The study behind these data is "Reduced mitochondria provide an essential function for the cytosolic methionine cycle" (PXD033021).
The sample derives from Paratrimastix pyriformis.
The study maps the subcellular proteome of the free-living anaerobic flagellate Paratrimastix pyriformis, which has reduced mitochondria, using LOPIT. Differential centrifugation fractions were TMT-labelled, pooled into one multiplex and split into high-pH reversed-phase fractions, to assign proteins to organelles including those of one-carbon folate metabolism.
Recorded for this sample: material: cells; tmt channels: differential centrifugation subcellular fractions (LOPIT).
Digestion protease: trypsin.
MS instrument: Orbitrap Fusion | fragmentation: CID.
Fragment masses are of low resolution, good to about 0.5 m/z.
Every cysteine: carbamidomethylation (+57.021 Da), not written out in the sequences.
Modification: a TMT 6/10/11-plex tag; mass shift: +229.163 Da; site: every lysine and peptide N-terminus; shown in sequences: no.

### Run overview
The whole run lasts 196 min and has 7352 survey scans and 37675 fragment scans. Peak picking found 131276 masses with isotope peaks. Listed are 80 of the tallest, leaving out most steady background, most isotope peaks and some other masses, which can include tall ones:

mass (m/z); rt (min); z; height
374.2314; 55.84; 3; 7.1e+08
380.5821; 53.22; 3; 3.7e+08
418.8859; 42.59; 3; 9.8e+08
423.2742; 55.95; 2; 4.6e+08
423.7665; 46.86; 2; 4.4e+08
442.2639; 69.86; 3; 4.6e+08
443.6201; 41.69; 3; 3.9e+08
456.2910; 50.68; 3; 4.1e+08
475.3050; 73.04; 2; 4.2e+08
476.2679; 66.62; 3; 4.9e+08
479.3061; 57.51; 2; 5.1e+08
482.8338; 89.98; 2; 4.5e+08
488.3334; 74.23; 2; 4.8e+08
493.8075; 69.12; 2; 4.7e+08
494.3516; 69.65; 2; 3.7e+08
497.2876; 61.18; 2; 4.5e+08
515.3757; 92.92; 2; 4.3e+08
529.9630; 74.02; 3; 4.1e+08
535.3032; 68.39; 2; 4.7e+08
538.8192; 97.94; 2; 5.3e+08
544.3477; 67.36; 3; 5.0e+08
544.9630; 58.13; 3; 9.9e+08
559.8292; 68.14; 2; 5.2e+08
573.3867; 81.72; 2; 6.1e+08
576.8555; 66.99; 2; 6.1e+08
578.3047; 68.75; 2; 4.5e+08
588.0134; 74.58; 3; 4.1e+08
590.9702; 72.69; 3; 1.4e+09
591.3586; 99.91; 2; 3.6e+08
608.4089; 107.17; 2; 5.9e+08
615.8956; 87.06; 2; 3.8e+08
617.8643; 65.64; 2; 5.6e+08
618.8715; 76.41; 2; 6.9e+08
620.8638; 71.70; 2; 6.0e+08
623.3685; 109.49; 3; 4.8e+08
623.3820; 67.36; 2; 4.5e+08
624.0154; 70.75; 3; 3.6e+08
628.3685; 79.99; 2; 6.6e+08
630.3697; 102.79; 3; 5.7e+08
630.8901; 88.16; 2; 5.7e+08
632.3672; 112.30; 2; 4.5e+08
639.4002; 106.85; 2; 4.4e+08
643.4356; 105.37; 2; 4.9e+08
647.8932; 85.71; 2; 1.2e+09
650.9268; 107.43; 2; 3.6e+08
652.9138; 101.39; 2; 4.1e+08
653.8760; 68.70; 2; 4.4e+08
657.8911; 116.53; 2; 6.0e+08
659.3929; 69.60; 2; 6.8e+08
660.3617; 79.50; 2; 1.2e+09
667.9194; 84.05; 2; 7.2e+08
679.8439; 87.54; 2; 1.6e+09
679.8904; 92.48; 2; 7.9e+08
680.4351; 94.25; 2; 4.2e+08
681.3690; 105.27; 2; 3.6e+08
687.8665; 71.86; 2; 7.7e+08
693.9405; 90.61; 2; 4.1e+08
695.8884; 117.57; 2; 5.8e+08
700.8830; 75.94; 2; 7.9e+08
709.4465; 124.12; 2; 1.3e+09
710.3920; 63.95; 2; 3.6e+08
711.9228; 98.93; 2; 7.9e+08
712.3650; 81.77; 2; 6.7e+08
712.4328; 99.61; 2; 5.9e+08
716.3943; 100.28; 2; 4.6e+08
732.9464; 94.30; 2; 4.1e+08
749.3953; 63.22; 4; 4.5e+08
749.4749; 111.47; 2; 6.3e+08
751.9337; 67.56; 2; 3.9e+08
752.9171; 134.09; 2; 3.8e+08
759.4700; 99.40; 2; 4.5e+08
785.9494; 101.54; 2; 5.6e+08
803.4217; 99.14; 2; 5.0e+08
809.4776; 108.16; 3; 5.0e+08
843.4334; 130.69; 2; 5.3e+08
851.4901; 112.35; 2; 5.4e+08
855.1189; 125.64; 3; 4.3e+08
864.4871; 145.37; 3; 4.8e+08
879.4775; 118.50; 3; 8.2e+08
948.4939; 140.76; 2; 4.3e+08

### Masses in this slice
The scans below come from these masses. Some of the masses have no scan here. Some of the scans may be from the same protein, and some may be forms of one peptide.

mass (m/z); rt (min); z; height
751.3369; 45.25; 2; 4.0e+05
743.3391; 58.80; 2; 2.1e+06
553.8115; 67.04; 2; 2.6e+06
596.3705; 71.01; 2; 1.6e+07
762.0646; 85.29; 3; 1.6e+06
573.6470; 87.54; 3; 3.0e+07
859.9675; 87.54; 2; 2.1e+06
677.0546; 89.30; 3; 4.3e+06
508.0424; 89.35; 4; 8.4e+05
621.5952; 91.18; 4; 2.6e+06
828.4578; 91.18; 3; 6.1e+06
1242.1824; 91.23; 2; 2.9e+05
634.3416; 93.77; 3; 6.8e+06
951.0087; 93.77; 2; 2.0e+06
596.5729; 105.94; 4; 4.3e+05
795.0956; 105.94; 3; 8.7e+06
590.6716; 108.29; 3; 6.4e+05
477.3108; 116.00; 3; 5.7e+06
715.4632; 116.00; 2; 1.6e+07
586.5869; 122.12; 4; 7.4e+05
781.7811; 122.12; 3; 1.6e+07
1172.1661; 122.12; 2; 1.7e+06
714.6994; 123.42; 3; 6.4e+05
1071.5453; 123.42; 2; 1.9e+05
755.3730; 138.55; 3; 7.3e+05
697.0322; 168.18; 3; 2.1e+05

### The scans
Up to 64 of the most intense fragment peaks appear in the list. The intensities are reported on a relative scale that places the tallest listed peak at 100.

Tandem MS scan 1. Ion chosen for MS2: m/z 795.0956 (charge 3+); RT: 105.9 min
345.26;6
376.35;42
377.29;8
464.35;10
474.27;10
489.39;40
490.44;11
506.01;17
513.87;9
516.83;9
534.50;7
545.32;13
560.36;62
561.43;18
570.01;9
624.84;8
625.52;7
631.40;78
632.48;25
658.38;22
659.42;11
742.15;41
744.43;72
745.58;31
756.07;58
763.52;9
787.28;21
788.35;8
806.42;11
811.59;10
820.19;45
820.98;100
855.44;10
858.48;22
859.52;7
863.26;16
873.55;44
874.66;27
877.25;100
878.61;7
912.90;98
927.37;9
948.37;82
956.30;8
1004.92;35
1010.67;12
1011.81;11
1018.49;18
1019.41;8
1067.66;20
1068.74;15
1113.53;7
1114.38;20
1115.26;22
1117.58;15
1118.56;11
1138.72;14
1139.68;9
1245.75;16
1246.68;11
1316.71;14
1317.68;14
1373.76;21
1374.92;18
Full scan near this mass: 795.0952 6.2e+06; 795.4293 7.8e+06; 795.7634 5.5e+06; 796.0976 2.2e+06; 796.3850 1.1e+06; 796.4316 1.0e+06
Putative IDs: {"DEALEACVQAGHELAAIK": 0.99}
Protein: Adenosine kinase (PAPYR_5694, A0ABQ8UGW6)
Matched peaks: 345.26 b1, 376.35 y1, 377.29 y1+i, 474.27 b2, 489.39 y2, 490.44 y2+i, 506.01 y7^2, 534.50 y8^2, 545.32 b3, 560.36 y3, 561.43 y3+i, 570.01 y9^2, 624.84 y10-H2O^2, 631.40 y4, 632.48 y4+i, 658.38 b4, 659.42 b4+i, 744.43 y5, 745.58 y5+i, 756.07 b12^2, 763.52 y12^2, 787.28 b5, 788.35 b5+i, 811.59 b13-H2O^2, 820.19 b13^2, 858.48 b6, 859.52 b6+i, 873.55 y6, 874.66 y6+i, 877.25 b14^2, 912.90 b15^2, 948.37 b16^2, 1004.92 b17^2, 1010.67 y7, 1018.49 b7, 1019.41 b7+i, 1067.66 y8, 1068.74 y8+i, 1117.58 b8, 1118.56 b8+i, 1138.72 y9, 1139.68 y9+i, 1245.75 b9, 1246.68 b9+i, 1316.71 b10, 1317.68 b10+i, 1373.76 b11, 1374.92 b11+i

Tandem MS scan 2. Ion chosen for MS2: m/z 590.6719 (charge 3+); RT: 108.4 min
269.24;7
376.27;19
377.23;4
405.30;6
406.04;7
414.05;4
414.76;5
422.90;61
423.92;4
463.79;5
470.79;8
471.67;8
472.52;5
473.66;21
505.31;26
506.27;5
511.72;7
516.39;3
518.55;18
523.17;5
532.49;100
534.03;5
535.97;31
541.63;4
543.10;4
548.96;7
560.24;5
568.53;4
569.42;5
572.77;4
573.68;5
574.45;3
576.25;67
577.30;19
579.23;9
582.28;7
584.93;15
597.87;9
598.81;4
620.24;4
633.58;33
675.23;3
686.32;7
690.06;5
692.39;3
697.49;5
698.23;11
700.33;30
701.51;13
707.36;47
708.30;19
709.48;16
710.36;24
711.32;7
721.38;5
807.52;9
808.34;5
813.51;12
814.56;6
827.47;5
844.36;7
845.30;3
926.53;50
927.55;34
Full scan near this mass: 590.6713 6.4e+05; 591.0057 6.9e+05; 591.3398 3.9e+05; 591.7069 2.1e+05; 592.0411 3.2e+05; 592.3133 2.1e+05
Putative IDs: {"QINDLLHMAEK": 0.99}
Protein: TBCC domain-containing protein 1 (PAPYR_1300, A0ABQ8UVI7)
Matched peaks: 376.27 y1, 377.23 y1+i, 422.90 y5^2, 463.79 b6^2, 505.31 y2, 506.27 y2+i, 532.49 b7^2, 535.97 y7^2, 576.25 y3, 577.30 y3+i, 597.87 b8^2, 633.58 b9^2, 700.33 b4, 701.51 b4+i, 707.36 y4, 708.30 y4+i, 813.51 b5, 814.56 b5+i, 844.36 y5, 845.30 y5+i, 926.53 b6, 927.55 b6+i

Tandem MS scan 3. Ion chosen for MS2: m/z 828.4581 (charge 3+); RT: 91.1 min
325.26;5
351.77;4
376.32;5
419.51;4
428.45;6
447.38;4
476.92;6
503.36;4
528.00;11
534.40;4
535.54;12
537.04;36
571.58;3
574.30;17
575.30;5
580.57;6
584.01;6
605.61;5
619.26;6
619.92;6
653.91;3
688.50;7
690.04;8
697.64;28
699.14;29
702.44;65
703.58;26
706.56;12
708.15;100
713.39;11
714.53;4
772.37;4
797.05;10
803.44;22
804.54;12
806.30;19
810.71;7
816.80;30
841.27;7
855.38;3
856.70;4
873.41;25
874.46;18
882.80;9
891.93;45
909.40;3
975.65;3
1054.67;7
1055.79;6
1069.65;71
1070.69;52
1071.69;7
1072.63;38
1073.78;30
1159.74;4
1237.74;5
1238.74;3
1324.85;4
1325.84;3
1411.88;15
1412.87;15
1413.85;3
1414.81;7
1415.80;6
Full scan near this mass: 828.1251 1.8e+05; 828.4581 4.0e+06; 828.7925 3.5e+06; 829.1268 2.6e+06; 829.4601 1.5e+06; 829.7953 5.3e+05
Putative IDs: {"AMAAPTTPVPASSPTATPASAK": 0.99}
Protein: Nucleolar and coiled-body phosphoprotein 1 (PAPYR_858, A0ABQ8USZ7)
Matched peaks: 351.77 y5^2, 376.32 y1, 447.38 y2, 503.36 b3, 534.40 y3, 535.54 b9^2, 537.04 y9^2, 574.30 b4, 575.30 b4+i, 619.26 b11^2, 653.91 b12-H2O^2, 697.64 b13-H2O^2, 702.44 y5, 703.58 y5+i, 706.56 b13^2, 708.15 y13^2, 772.37 b6, 803.44 y6, 804.54 y6+i, 806.30 y15^2, 855.38 b7-H2O, 856.70 y16^2, 873.41 b7, 891.93 b17^2, 1069.65 b9, 1070.69 b9+i, 1072.63 y9, 1073.78 y9+i, 1159.74 y10, 1237.74 b11, 1238.74 b11+i, 1324.85 b12, 1325.84 b12+i, 1411.88 b13, 1412.87 b13+i, 1414.81 y13, 1415.80 y13+i

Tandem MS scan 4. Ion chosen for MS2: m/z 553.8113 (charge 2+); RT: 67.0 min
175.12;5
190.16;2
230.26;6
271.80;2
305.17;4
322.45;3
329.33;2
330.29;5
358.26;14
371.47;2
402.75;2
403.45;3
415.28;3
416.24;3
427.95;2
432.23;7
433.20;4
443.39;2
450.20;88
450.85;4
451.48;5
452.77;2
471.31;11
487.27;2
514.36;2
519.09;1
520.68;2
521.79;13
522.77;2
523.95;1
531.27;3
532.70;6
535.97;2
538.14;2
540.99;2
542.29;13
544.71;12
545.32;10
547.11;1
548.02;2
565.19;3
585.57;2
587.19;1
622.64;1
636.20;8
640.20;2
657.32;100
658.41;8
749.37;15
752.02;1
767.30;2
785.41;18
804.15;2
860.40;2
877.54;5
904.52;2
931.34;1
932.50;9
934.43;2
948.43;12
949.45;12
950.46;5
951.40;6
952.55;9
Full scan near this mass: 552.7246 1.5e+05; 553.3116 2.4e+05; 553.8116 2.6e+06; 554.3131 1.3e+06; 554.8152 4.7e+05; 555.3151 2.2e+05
Putative IDs: {"QLADQFR": 0.99}
Protein: Alpha-glucosidase 2 (PAPYR_2703, A0ABQ8UNW1)
Matched peaks: 175.12 y1, 305.17 y2-NH3, 330.29 a1, 358.26 b1, 432.23 y3-H2O, 450.20 y3, 471.31 b2, 542.29 b3, 544.71 p-H2O^2, 565.19 y4, 636.20 y5, 657.32 b4, 658.41 b4+i, 749.37 y6, 785.41 b5, 932.50 b6

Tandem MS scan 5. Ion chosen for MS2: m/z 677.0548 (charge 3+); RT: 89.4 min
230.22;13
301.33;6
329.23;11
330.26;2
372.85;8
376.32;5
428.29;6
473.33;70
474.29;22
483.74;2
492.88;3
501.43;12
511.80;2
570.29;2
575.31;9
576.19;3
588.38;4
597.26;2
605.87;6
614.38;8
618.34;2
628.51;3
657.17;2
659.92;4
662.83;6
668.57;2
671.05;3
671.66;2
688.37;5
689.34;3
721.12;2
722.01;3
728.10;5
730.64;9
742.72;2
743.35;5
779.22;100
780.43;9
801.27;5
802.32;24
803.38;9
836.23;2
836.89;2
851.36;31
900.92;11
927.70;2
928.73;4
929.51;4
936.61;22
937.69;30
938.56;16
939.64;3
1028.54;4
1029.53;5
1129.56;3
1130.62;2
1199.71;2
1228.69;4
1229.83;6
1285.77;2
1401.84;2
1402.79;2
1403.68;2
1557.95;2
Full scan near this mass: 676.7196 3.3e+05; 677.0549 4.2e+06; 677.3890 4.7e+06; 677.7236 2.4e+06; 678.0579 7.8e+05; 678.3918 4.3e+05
Putative IDs: {"VVFLNPEQERDPK": 0.99}
Protein: Eukaryotic peptide chain release factor subunit 1 (PAPYR_376, A0ABQ8UVJ1)
Matched peaks: 301.33 a1, 329.23 b1, 372.85 y4^2, 376.32 y1, 428.29 b2, 473.33 y2, 474.29 y2+i, 501.43 y6^2, 575.31 b3, 576.19 b3+i, 588.38 y3, 614.38 y8^2, 688.37 b4, 689.34 b4+i, 728.10 y10^2, 779.22 b11^2, 801.27 y11^2, 802.32 b5, 803.38 b5+i, 851.36 y12^2, 1028.54 b7, 1285.77 b9

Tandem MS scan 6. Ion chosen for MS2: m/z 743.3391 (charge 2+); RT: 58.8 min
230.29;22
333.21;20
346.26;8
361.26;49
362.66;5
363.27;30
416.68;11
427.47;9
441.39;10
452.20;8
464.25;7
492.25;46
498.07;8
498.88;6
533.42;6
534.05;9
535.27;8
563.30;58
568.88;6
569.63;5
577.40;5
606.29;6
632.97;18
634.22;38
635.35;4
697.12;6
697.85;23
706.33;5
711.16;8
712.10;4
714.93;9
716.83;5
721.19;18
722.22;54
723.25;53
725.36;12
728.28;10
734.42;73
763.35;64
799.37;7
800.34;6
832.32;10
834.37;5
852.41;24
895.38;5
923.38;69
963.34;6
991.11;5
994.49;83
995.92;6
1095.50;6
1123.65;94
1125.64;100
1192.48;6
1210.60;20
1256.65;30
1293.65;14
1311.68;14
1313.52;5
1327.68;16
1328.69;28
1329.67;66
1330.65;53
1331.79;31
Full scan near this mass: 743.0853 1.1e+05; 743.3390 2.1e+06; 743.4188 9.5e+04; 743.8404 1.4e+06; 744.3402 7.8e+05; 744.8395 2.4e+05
Putative IDs: {"MMAAECAESTR": 0.99}
Protein: Adenosine kinase (PAPYR_5694, A0ABQ8UGW6)
Matched peaks: 333.21 a1, 346.26 y3-NH3, 361.26 b1, 363.27 y3, 464.25 a2, 492.25 y4 or b2, 498.07 y9^2, 563.30 y5 or b3, 606.29 a4, 634.22 b4, 635.35 b4+i, 706.33 y6-NH3, 734.42 p-H2O^2, 763.35 b5, 834.37 y7-H2O, 852.41 y7, 895.38 a6, 923.38 y8, 994.49 y9, 1095.50 a8, 1125.64 y10, 1192.48 b9-H2O, 1210.60 b9, 1293.65 b10-H2O, 1311.68 b10

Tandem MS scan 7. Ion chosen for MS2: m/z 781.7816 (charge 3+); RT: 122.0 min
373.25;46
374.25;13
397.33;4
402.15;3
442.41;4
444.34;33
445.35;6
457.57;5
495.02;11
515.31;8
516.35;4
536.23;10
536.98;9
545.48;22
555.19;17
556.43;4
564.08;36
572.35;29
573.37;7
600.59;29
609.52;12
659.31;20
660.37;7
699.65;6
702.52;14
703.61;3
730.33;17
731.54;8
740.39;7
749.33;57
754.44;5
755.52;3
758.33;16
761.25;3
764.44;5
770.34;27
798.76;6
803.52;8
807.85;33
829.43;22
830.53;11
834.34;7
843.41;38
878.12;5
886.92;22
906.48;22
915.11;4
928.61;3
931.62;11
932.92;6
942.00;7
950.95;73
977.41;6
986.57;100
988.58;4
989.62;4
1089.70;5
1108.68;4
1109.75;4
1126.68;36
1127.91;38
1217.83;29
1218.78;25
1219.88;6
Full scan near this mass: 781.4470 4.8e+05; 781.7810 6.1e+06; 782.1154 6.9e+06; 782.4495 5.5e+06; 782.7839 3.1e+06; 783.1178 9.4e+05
Putative IDs: {"LVIFTQGTQPTVVASGAAPTR": 0.99}
Protein: Adenosine kinase (PAPYR_5694, A0ABQ8UGW6)
Matched peaks: 373.25 y3, 374.25 y3+i, 442.41 b2, 444.34 y4, 445.35 y4+i, 495.02 b7^2, 545.48 b8^2, 564.08 y12^2, 572.35 y6, 573.37 y6+i, 609.52 b9^2, 659.31 y7, 660.37 y7+i, 702.52 b4, 703.61 b4+i, 730.33 y8, 758.33 b12^2, 803.52 b5, 807.85 b13^2, 829.43 y9, 830.53 y9+i, 843.41 b14^2, 915.11 b16^2, 928.61 y10, 931.62 b6, 950.95 b17^2, 988.58 b7, 1089.70 b8, 1108.68 y12-H2O, 1126.68 y12, 1217.83 b9, 1218.78 b9+i

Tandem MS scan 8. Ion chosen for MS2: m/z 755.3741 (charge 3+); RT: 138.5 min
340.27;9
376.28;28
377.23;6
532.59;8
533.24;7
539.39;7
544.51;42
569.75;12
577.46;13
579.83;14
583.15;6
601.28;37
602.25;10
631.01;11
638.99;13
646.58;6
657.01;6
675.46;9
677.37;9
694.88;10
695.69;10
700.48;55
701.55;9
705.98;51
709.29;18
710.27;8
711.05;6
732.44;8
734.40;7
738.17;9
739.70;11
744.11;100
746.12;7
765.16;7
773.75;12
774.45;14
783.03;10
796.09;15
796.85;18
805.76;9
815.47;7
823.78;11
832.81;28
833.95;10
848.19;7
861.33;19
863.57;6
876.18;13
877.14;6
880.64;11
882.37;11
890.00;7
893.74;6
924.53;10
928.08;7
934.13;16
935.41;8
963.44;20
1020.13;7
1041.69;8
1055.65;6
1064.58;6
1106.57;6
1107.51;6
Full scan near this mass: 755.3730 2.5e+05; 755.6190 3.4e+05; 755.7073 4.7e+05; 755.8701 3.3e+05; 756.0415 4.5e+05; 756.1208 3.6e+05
Putative IDs: {"EELVDTNGAGDSFVGGFLAH": 0.60, "anything else": 0.40}
Protein: Adenosine kinase (PAPYR_5694, A0ABQ8UGW6), if the peptide is right
Matched peaks: 340.27 y3, 544.51 y5 or b8^2, 601.28 y6 or b3, 657.01 b11-H2O^2, 700.48 y7 or b4, 709.29 b12^2, 783.03 y16^2 or b13^2, 815.47 b5, 832.81 b14^2 or y17^2, 861.33 b15^2, 963.44 b17^2, 1106.57 y11

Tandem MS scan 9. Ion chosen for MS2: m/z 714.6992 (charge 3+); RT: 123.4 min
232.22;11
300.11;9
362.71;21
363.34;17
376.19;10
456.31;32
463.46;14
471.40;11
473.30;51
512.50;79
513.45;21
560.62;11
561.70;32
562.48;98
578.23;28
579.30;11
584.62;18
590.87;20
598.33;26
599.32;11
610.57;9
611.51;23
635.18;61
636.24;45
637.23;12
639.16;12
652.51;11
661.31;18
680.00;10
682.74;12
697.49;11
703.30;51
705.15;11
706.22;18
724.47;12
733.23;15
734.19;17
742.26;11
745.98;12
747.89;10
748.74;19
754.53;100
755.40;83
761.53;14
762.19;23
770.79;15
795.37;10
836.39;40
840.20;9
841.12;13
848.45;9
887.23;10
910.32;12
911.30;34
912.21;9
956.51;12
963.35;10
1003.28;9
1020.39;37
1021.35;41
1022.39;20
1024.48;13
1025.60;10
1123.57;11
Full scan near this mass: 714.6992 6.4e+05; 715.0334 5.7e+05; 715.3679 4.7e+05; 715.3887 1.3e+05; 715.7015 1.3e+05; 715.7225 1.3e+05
Putative IDs: {"NPAVIADLVGDNVGDCAGR": 0.99}
Protein: H(+)-exporting diphosphatase (PAPYR_2954, A0ABQ8UNG3)
Matched peaks: 232.22 y2, 512.50 b3 or b8^2, 560.62 y11^2, 561.70 b9^2, 578.23 y5, 579.30 y5+i, 611.51 b4, 635.18 y6, 705.15 b12^2, 724.47 b5, 734.19 y7, 754.53 b13^2, 795.37 b6, 848.45 y8, 910.32 b7, 963.35 y9, 1020.39 y10

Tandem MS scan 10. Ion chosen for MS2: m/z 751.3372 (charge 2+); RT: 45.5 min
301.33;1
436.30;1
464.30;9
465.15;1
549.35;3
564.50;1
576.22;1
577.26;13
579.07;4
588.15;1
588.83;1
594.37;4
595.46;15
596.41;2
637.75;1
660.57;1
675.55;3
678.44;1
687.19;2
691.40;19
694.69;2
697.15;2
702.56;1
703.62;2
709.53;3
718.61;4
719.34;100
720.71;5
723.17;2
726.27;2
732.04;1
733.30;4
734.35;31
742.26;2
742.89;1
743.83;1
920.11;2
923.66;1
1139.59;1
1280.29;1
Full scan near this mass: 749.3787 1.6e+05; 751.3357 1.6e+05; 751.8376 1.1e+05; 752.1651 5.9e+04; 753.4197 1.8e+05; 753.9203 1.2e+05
Putative IDs: {"M[+15.9949]MAAECAESTR": 0.70, "MM[+15.9949]AAECAESTR": 0.20}
Positional isomers that this scan does not fully resolve.
Protein: Adenosine kinase (PAPYR_5694, A0ABQ8UGW6)
Matched peaks for the first candidate: 579.07 b3

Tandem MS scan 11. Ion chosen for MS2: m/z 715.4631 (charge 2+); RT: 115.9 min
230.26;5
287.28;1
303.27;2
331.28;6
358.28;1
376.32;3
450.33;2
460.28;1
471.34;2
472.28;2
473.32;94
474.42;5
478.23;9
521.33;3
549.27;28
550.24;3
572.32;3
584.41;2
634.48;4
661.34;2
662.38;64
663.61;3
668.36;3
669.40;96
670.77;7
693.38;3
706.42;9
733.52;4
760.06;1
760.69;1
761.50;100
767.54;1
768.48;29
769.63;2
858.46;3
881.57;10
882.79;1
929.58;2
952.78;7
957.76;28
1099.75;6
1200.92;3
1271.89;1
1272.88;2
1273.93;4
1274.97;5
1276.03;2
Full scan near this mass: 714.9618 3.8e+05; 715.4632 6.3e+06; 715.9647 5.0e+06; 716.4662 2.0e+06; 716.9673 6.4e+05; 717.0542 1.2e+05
Putative IDs: {"TFAIVPVPK": 0.99}
Protein: Adenosine kinase (PAPYR_5694, A0ABQ8UGW6)
Matched peaks: 331.28 b1, 358.28 y1-H2O, 376.32 y1, 460.28 b2-H2O, 473.32 y2, 474.42 y2+i, 478.23 b2, 521.33 a3, 549.27 b3, 550.24 b3+i, 572.32 y3, 634.48 a4, 662.38 b4, 669.40 y4, 706.42 p-H2O^2, 733.52 a5, 761.50 b5, 768.48 y5, 769.63 y5+i, 858.46 b6, 881.57 y6, 957.76 b7, 1099.75 y8

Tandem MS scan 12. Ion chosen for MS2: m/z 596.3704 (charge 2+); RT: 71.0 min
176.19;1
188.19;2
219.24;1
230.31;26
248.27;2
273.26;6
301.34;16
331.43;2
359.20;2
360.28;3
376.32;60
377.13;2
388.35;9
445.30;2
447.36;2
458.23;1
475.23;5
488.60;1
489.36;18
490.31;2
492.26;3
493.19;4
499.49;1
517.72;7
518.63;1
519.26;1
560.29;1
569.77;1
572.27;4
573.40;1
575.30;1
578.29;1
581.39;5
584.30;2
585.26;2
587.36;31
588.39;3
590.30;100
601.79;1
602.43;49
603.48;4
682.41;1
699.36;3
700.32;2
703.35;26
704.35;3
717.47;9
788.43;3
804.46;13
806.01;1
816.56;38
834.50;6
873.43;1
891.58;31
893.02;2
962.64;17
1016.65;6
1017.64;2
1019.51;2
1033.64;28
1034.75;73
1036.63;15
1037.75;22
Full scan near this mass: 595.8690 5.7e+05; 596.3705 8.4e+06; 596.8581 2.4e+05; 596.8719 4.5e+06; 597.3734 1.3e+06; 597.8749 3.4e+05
Putative IDs: {"ASSDLIK": 0.99}
Protein: Nucleolar and coiled-body phosphoprotein 1 (PAPYR_858, A0ABQ8USZ7)
Matched peaks: 273.26 a1, 301.34 b1, 360.28 a2, 376.32 y1, 377.13 y1+i, 388.35 b2, 447.36 a3, 475.23 b3, 489.36 y2, 490.31 y2+i, 572.27 b4-H2O, 573.40 b4-H2O+i, 587.36 p-H2O^2, 590.30 b4, 602.43 y3, 603.48 y3+i, 703.35 b5, 704.35 b5+i, 717.47 y4, 788.43 a6, 804.46 y5, 816.56 b6, 891.58 y6

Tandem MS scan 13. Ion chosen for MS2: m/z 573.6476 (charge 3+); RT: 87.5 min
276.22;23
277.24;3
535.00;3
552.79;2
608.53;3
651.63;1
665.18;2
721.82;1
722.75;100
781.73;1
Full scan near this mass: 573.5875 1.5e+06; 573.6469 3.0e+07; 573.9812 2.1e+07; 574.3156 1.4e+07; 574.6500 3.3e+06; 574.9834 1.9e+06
Putative IDs: {"VRPEEVEFLDTR": 0.90}
Protein: Nucleolar and coiled-body phosphoprotein 1 (PAPYR_858, A0ABQ8USZ7)
Matched peaks: 276.22 y2, 535.00 b7^2, 608.53 b8^2, 665.18 b9^2, 722.75 b10^2

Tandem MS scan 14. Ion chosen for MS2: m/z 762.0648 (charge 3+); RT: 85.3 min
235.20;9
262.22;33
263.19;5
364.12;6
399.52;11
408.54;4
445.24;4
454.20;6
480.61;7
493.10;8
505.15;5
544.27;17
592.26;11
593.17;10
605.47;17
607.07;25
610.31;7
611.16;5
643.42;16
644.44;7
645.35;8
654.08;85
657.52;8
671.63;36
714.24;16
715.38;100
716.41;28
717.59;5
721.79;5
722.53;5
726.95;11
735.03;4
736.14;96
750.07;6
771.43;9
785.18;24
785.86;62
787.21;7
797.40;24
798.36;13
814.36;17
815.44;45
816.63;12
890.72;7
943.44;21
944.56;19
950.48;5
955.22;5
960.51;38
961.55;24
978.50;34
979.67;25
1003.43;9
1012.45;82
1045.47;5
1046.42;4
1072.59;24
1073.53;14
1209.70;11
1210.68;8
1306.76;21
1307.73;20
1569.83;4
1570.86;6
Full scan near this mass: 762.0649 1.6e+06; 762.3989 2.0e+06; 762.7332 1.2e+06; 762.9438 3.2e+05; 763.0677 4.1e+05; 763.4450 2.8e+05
Putative IDs: {"AGSVVATYPHEEVPLGADSR": 0.99}
Protein: Alpha-glucosidase 2 (PAPYR_2703, A0ABQ8UNW1)
Matched peaks: 262.22 y2, 445.24 b3, 505.15 y5, 544.27 b4, 605.47 y11^2, 607.07 b10^2, 643.42 b5, 644.44 b5+i, 654.08 y12^2, 671.63 b11^2, 715.38 y7, 716.41 y7+i, 726.95 b12-H2O^2 or y13-NH3^2, 736.14 b12^2, 785.86 y14^2 or b13^2, 797.40 b7-H2O or y8-NH3, 814.36 y8, 815.44 b7, 816.63 b7+i, 890.72 b15^2, 943.44 y9, 950.48 a8, 960.51 b8-H2O, 961.55 b8-H2O+i, 978.50 b8, 979.67 b8+i, 1003.43 b18-H2O^2 or b18-NH3^2, 1012.45 b18^2, 1072.59 y10, 1073.53 y10+i, 1569.83 b13, 1570.86 y14

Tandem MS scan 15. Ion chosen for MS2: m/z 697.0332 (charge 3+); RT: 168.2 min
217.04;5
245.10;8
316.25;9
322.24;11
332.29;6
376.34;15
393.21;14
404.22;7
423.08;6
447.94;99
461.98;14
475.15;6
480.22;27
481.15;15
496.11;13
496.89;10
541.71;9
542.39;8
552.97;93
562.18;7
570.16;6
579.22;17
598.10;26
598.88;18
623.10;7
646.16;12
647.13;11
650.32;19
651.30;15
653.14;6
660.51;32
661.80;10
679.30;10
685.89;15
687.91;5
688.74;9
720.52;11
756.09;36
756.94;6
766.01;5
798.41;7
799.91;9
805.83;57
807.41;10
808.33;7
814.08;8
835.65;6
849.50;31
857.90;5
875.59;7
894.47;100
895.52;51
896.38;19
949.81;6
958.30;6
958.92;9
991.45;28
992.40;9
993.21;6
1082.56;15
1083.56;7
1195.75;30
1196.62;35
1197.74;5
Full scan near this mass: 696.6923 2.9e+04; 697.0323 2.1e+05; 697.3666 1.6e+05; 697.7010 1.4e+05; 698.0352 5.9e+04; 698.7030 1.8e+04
Putative IDs: {"MTVVFDCLPFAVSAFR": 0.99}
Protein: Alpha-glucosidase 2 (PAPYR_2703, A0ABQ8UNW1)
Matched peaks: 322.24 y2, 393.21 y3, 447.94 y8^2, 480.22 y4, 562.18 y5-NH3, 579.22 y5, 598.10 b8^2, 650.32 y6, 660.51 b4, 720.52 b10^2, 756.09 b11^2, 805.83 b12^2, 807.41 b5, 808.33 b5+i, 875.59 b14-H2O^2, 894.47 y8, 895.52 y8+i, 958.30 b15^2, 1082.56 b7, 1083.56 b7+i, 1195.75 b8

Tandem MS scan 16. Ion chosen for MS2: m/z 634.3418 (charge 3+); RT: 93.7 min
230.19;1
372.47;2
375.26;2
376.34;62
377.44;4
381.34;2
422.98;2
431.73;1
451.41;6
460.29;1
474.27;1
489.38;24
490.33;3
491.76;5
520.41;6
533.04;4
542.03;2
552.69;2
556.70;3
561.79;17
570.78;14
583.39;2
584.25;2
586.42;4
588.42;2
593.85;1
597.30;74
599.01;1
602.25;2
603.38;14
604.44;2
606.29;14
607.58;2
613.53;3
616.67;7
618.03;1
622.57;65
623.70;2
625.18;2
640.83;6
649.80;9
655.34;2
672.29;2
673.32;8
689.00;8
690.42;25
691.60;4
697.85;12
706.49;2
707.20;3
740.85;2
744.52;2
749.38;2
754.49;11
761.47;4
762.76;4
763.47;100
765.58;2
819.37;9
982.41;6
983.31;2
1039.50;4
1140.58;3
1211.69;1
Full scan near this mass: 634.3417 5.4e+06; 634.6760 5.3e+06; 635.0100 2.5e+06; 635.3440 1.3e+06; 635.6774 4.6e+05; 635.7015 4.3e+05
Putative IDs: {"MLSEEYGTASNIK": 0.99}
Protein: Eukaryotic peptide chain release factor subunit 1 (PAPYR_376, A0ABQ8UVJ1)
Matched peaks: 376.34 y1, 377.44 y1+i, 451.41 y7-H2O^2, 489.38 y2, 490.33 y2+i, 491.76 b6^2, 520.41 b7^2, 561.79 b8-H2O^2, 570.78 b8^2, 586.42 y3-NH3, 597.30 b9-H2O^2 or y9-H2O^2, 603.38 y3, 604.44 y3+i, 606.29 y9^2 or b9^2, 640.83 b10-H2O^2, 649.80 b10^2, 690.42 y4 or b4, 697.85 b11-H2O^2, 744.52 y5-NH3, 754.49 b12-H2O^2, 761.47 y5, 763.47 b12^2, 819.37 b5, 982.41 b6, 983.31 b6+i, 1039.50 b7, 1140.58 b8

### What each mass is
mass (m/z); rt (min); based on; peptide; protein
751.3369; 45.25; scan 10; M[+15.9949]MAAECAESTR (site uncertain); Adenosine kinase (A0ABQ8UGW6)
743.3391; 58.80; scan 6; MMAAECAESTR; Adenosine kinase (A0ABQ8UGW6)
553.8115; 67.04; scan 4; QLADQFR; Alpha-glucosidase 2 (A0ABQ8UNW1)
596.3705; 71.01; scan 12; ASSDLIK; Nucleolar and coiled-body phosphoprotein 1 (A0ABQ8USZ7)
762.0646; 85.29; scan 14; AGSVVATYPHEEVPLGADSR; Alpha-glucosidase 2 (A0ABQ8UNW1)
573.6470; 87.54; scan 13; VRPEEVEFLDTR; Nucleolar and coiled-body phosphoprotein 1 (A0ABQ8USZ7)
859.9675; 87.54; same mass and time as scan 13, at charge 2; VRPEEVEFLDTR; Nucleolar and coiled-body phosphoprotein 1 (A0ABQ8USZ7)
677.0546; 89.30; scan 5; VVFLNPEQERDPK; Eukaryotic peptide chain release factor subunit 1 (A0ABQ8UVJ1)
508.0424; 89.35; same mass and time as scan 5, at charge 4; VVFLNPEQERDPK; Eukaryotic peptide chain release factor subunit 1 (A0ABQ8UVJ1)
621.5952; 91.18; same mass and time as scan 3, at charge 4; AMAAPTTPVPASSPTATPASAK; Nucleolar and coiled-body phosphoprotein 1 (A0ABQ8USZ7)
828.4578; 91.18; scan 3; AMAAPTTPVPASSPTATPASAK; Nucleolar and coiled-body phosphoprotein 1 (A0ABQ8USZ7)
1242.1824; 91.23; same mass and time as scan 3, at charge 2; AMAAPTTPVPASSPTATPASAK; Nucleolar and coiled-body phosphoprotein 1 (A0ABQ8USZ7)
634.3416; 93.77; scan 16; MLSEEYGTASNIK; Eukaryotic peptide chain release factor subunit 1 (A0ABQ8UVJ1)
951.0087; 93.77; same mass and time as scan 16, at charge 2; MLSEEYGTASNIK; Eukaryotic peptide chain release factor subunit 1 (A0ABQ8UVJ1)
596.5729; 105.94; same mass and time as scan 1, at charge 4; DEALEACVQAGHELAAIK; Adenosine kinase (A0ABQ8UGW6)
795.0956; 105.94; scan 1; DEALEACVQAGHELAAIK; Adenosine kinase (A0ABQ8UGW6)
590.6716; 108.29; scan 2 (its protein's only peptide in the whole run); QINDLLHMAEK; TBCC domain-containing protein 1 (A0ABQ8UVI7) (rests on one peptide)
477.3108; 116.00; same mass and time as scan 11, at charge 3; TFAIVPVPK; Adenosine kinase (A0ABQ8UGW6)
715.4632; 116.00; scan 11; TFAIVPVPK; Adenosine kinase (A0ABQ8UGW6)
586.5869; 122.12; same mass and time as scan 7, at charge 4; LVIFTQGTQPTVVASGAAPTR; Adenosine kinase (A0ABQ8UGW6)
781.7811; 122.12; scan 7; LVIFTQGTQPTVVASGAAPTR; Adenosine kinase (A0ABQ8UGW6)
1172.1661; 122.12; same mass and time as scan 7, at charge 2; LVIFTQGTQPTVVASGAAPTR; Adenosine kinase (A0ABQ8UGW6)
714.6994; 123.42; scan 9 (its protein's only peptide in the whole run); NPAVIADLVGDNVGDCAGR; H(+)-exporting diphosphatase (A0ABQ8UNG3) (rests on one peptide)
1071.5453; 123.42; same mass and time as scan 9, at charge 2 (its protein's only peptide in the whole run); NPAVIADLVGDNVGDCAGR; H(+)-exporting diphosphatase (A0ABQ8UNG3) (rests on one peptide)
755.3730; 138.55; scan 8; EELVDTNGAGDSFVGGFLAH (uncertain); Adenosine kinase (A0ABQ8UGW6), if the peptide is right
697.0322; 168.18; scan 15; MTVVFDCLPFAVSAFR; Alpha-glucosidase 2 (A0ABQ8UNW1)

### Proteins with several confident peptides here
- Scans 1, 6, 7, 10 and 11: 4 peptides of Adenosine kinase (PAPYR_5694, A0ABQ8UGW6). These scans cover residues 180-190, 265-294 and 318-335 of its 344 residues. Scan 8 may belong here too.
- Scans 3, 12 and 13: 3 peptides of Nucleolar and coiled-body phosphoprotein 1 (PAPYR_858, A0ABQ8USZ7). These scans cover residues 53-74, 84-95 and 113-119 of its 158 residues.
- Scans 4, 14 and 15: 3 peptides of Alpha-glucosidase 2 (PAPYR_2703, A0ABQ8UNW1). These scans cover residues 97-112, 325-331 and 739-758 of its 905 residues.
- Scans 5 and 16: 2 peptides of Eukaryotic peptide chain release factor subunit 1 (PAPYR_376, A0ABQ8UVJ1). These scans cover residues 75-87 and 366-378 of its 546 residues.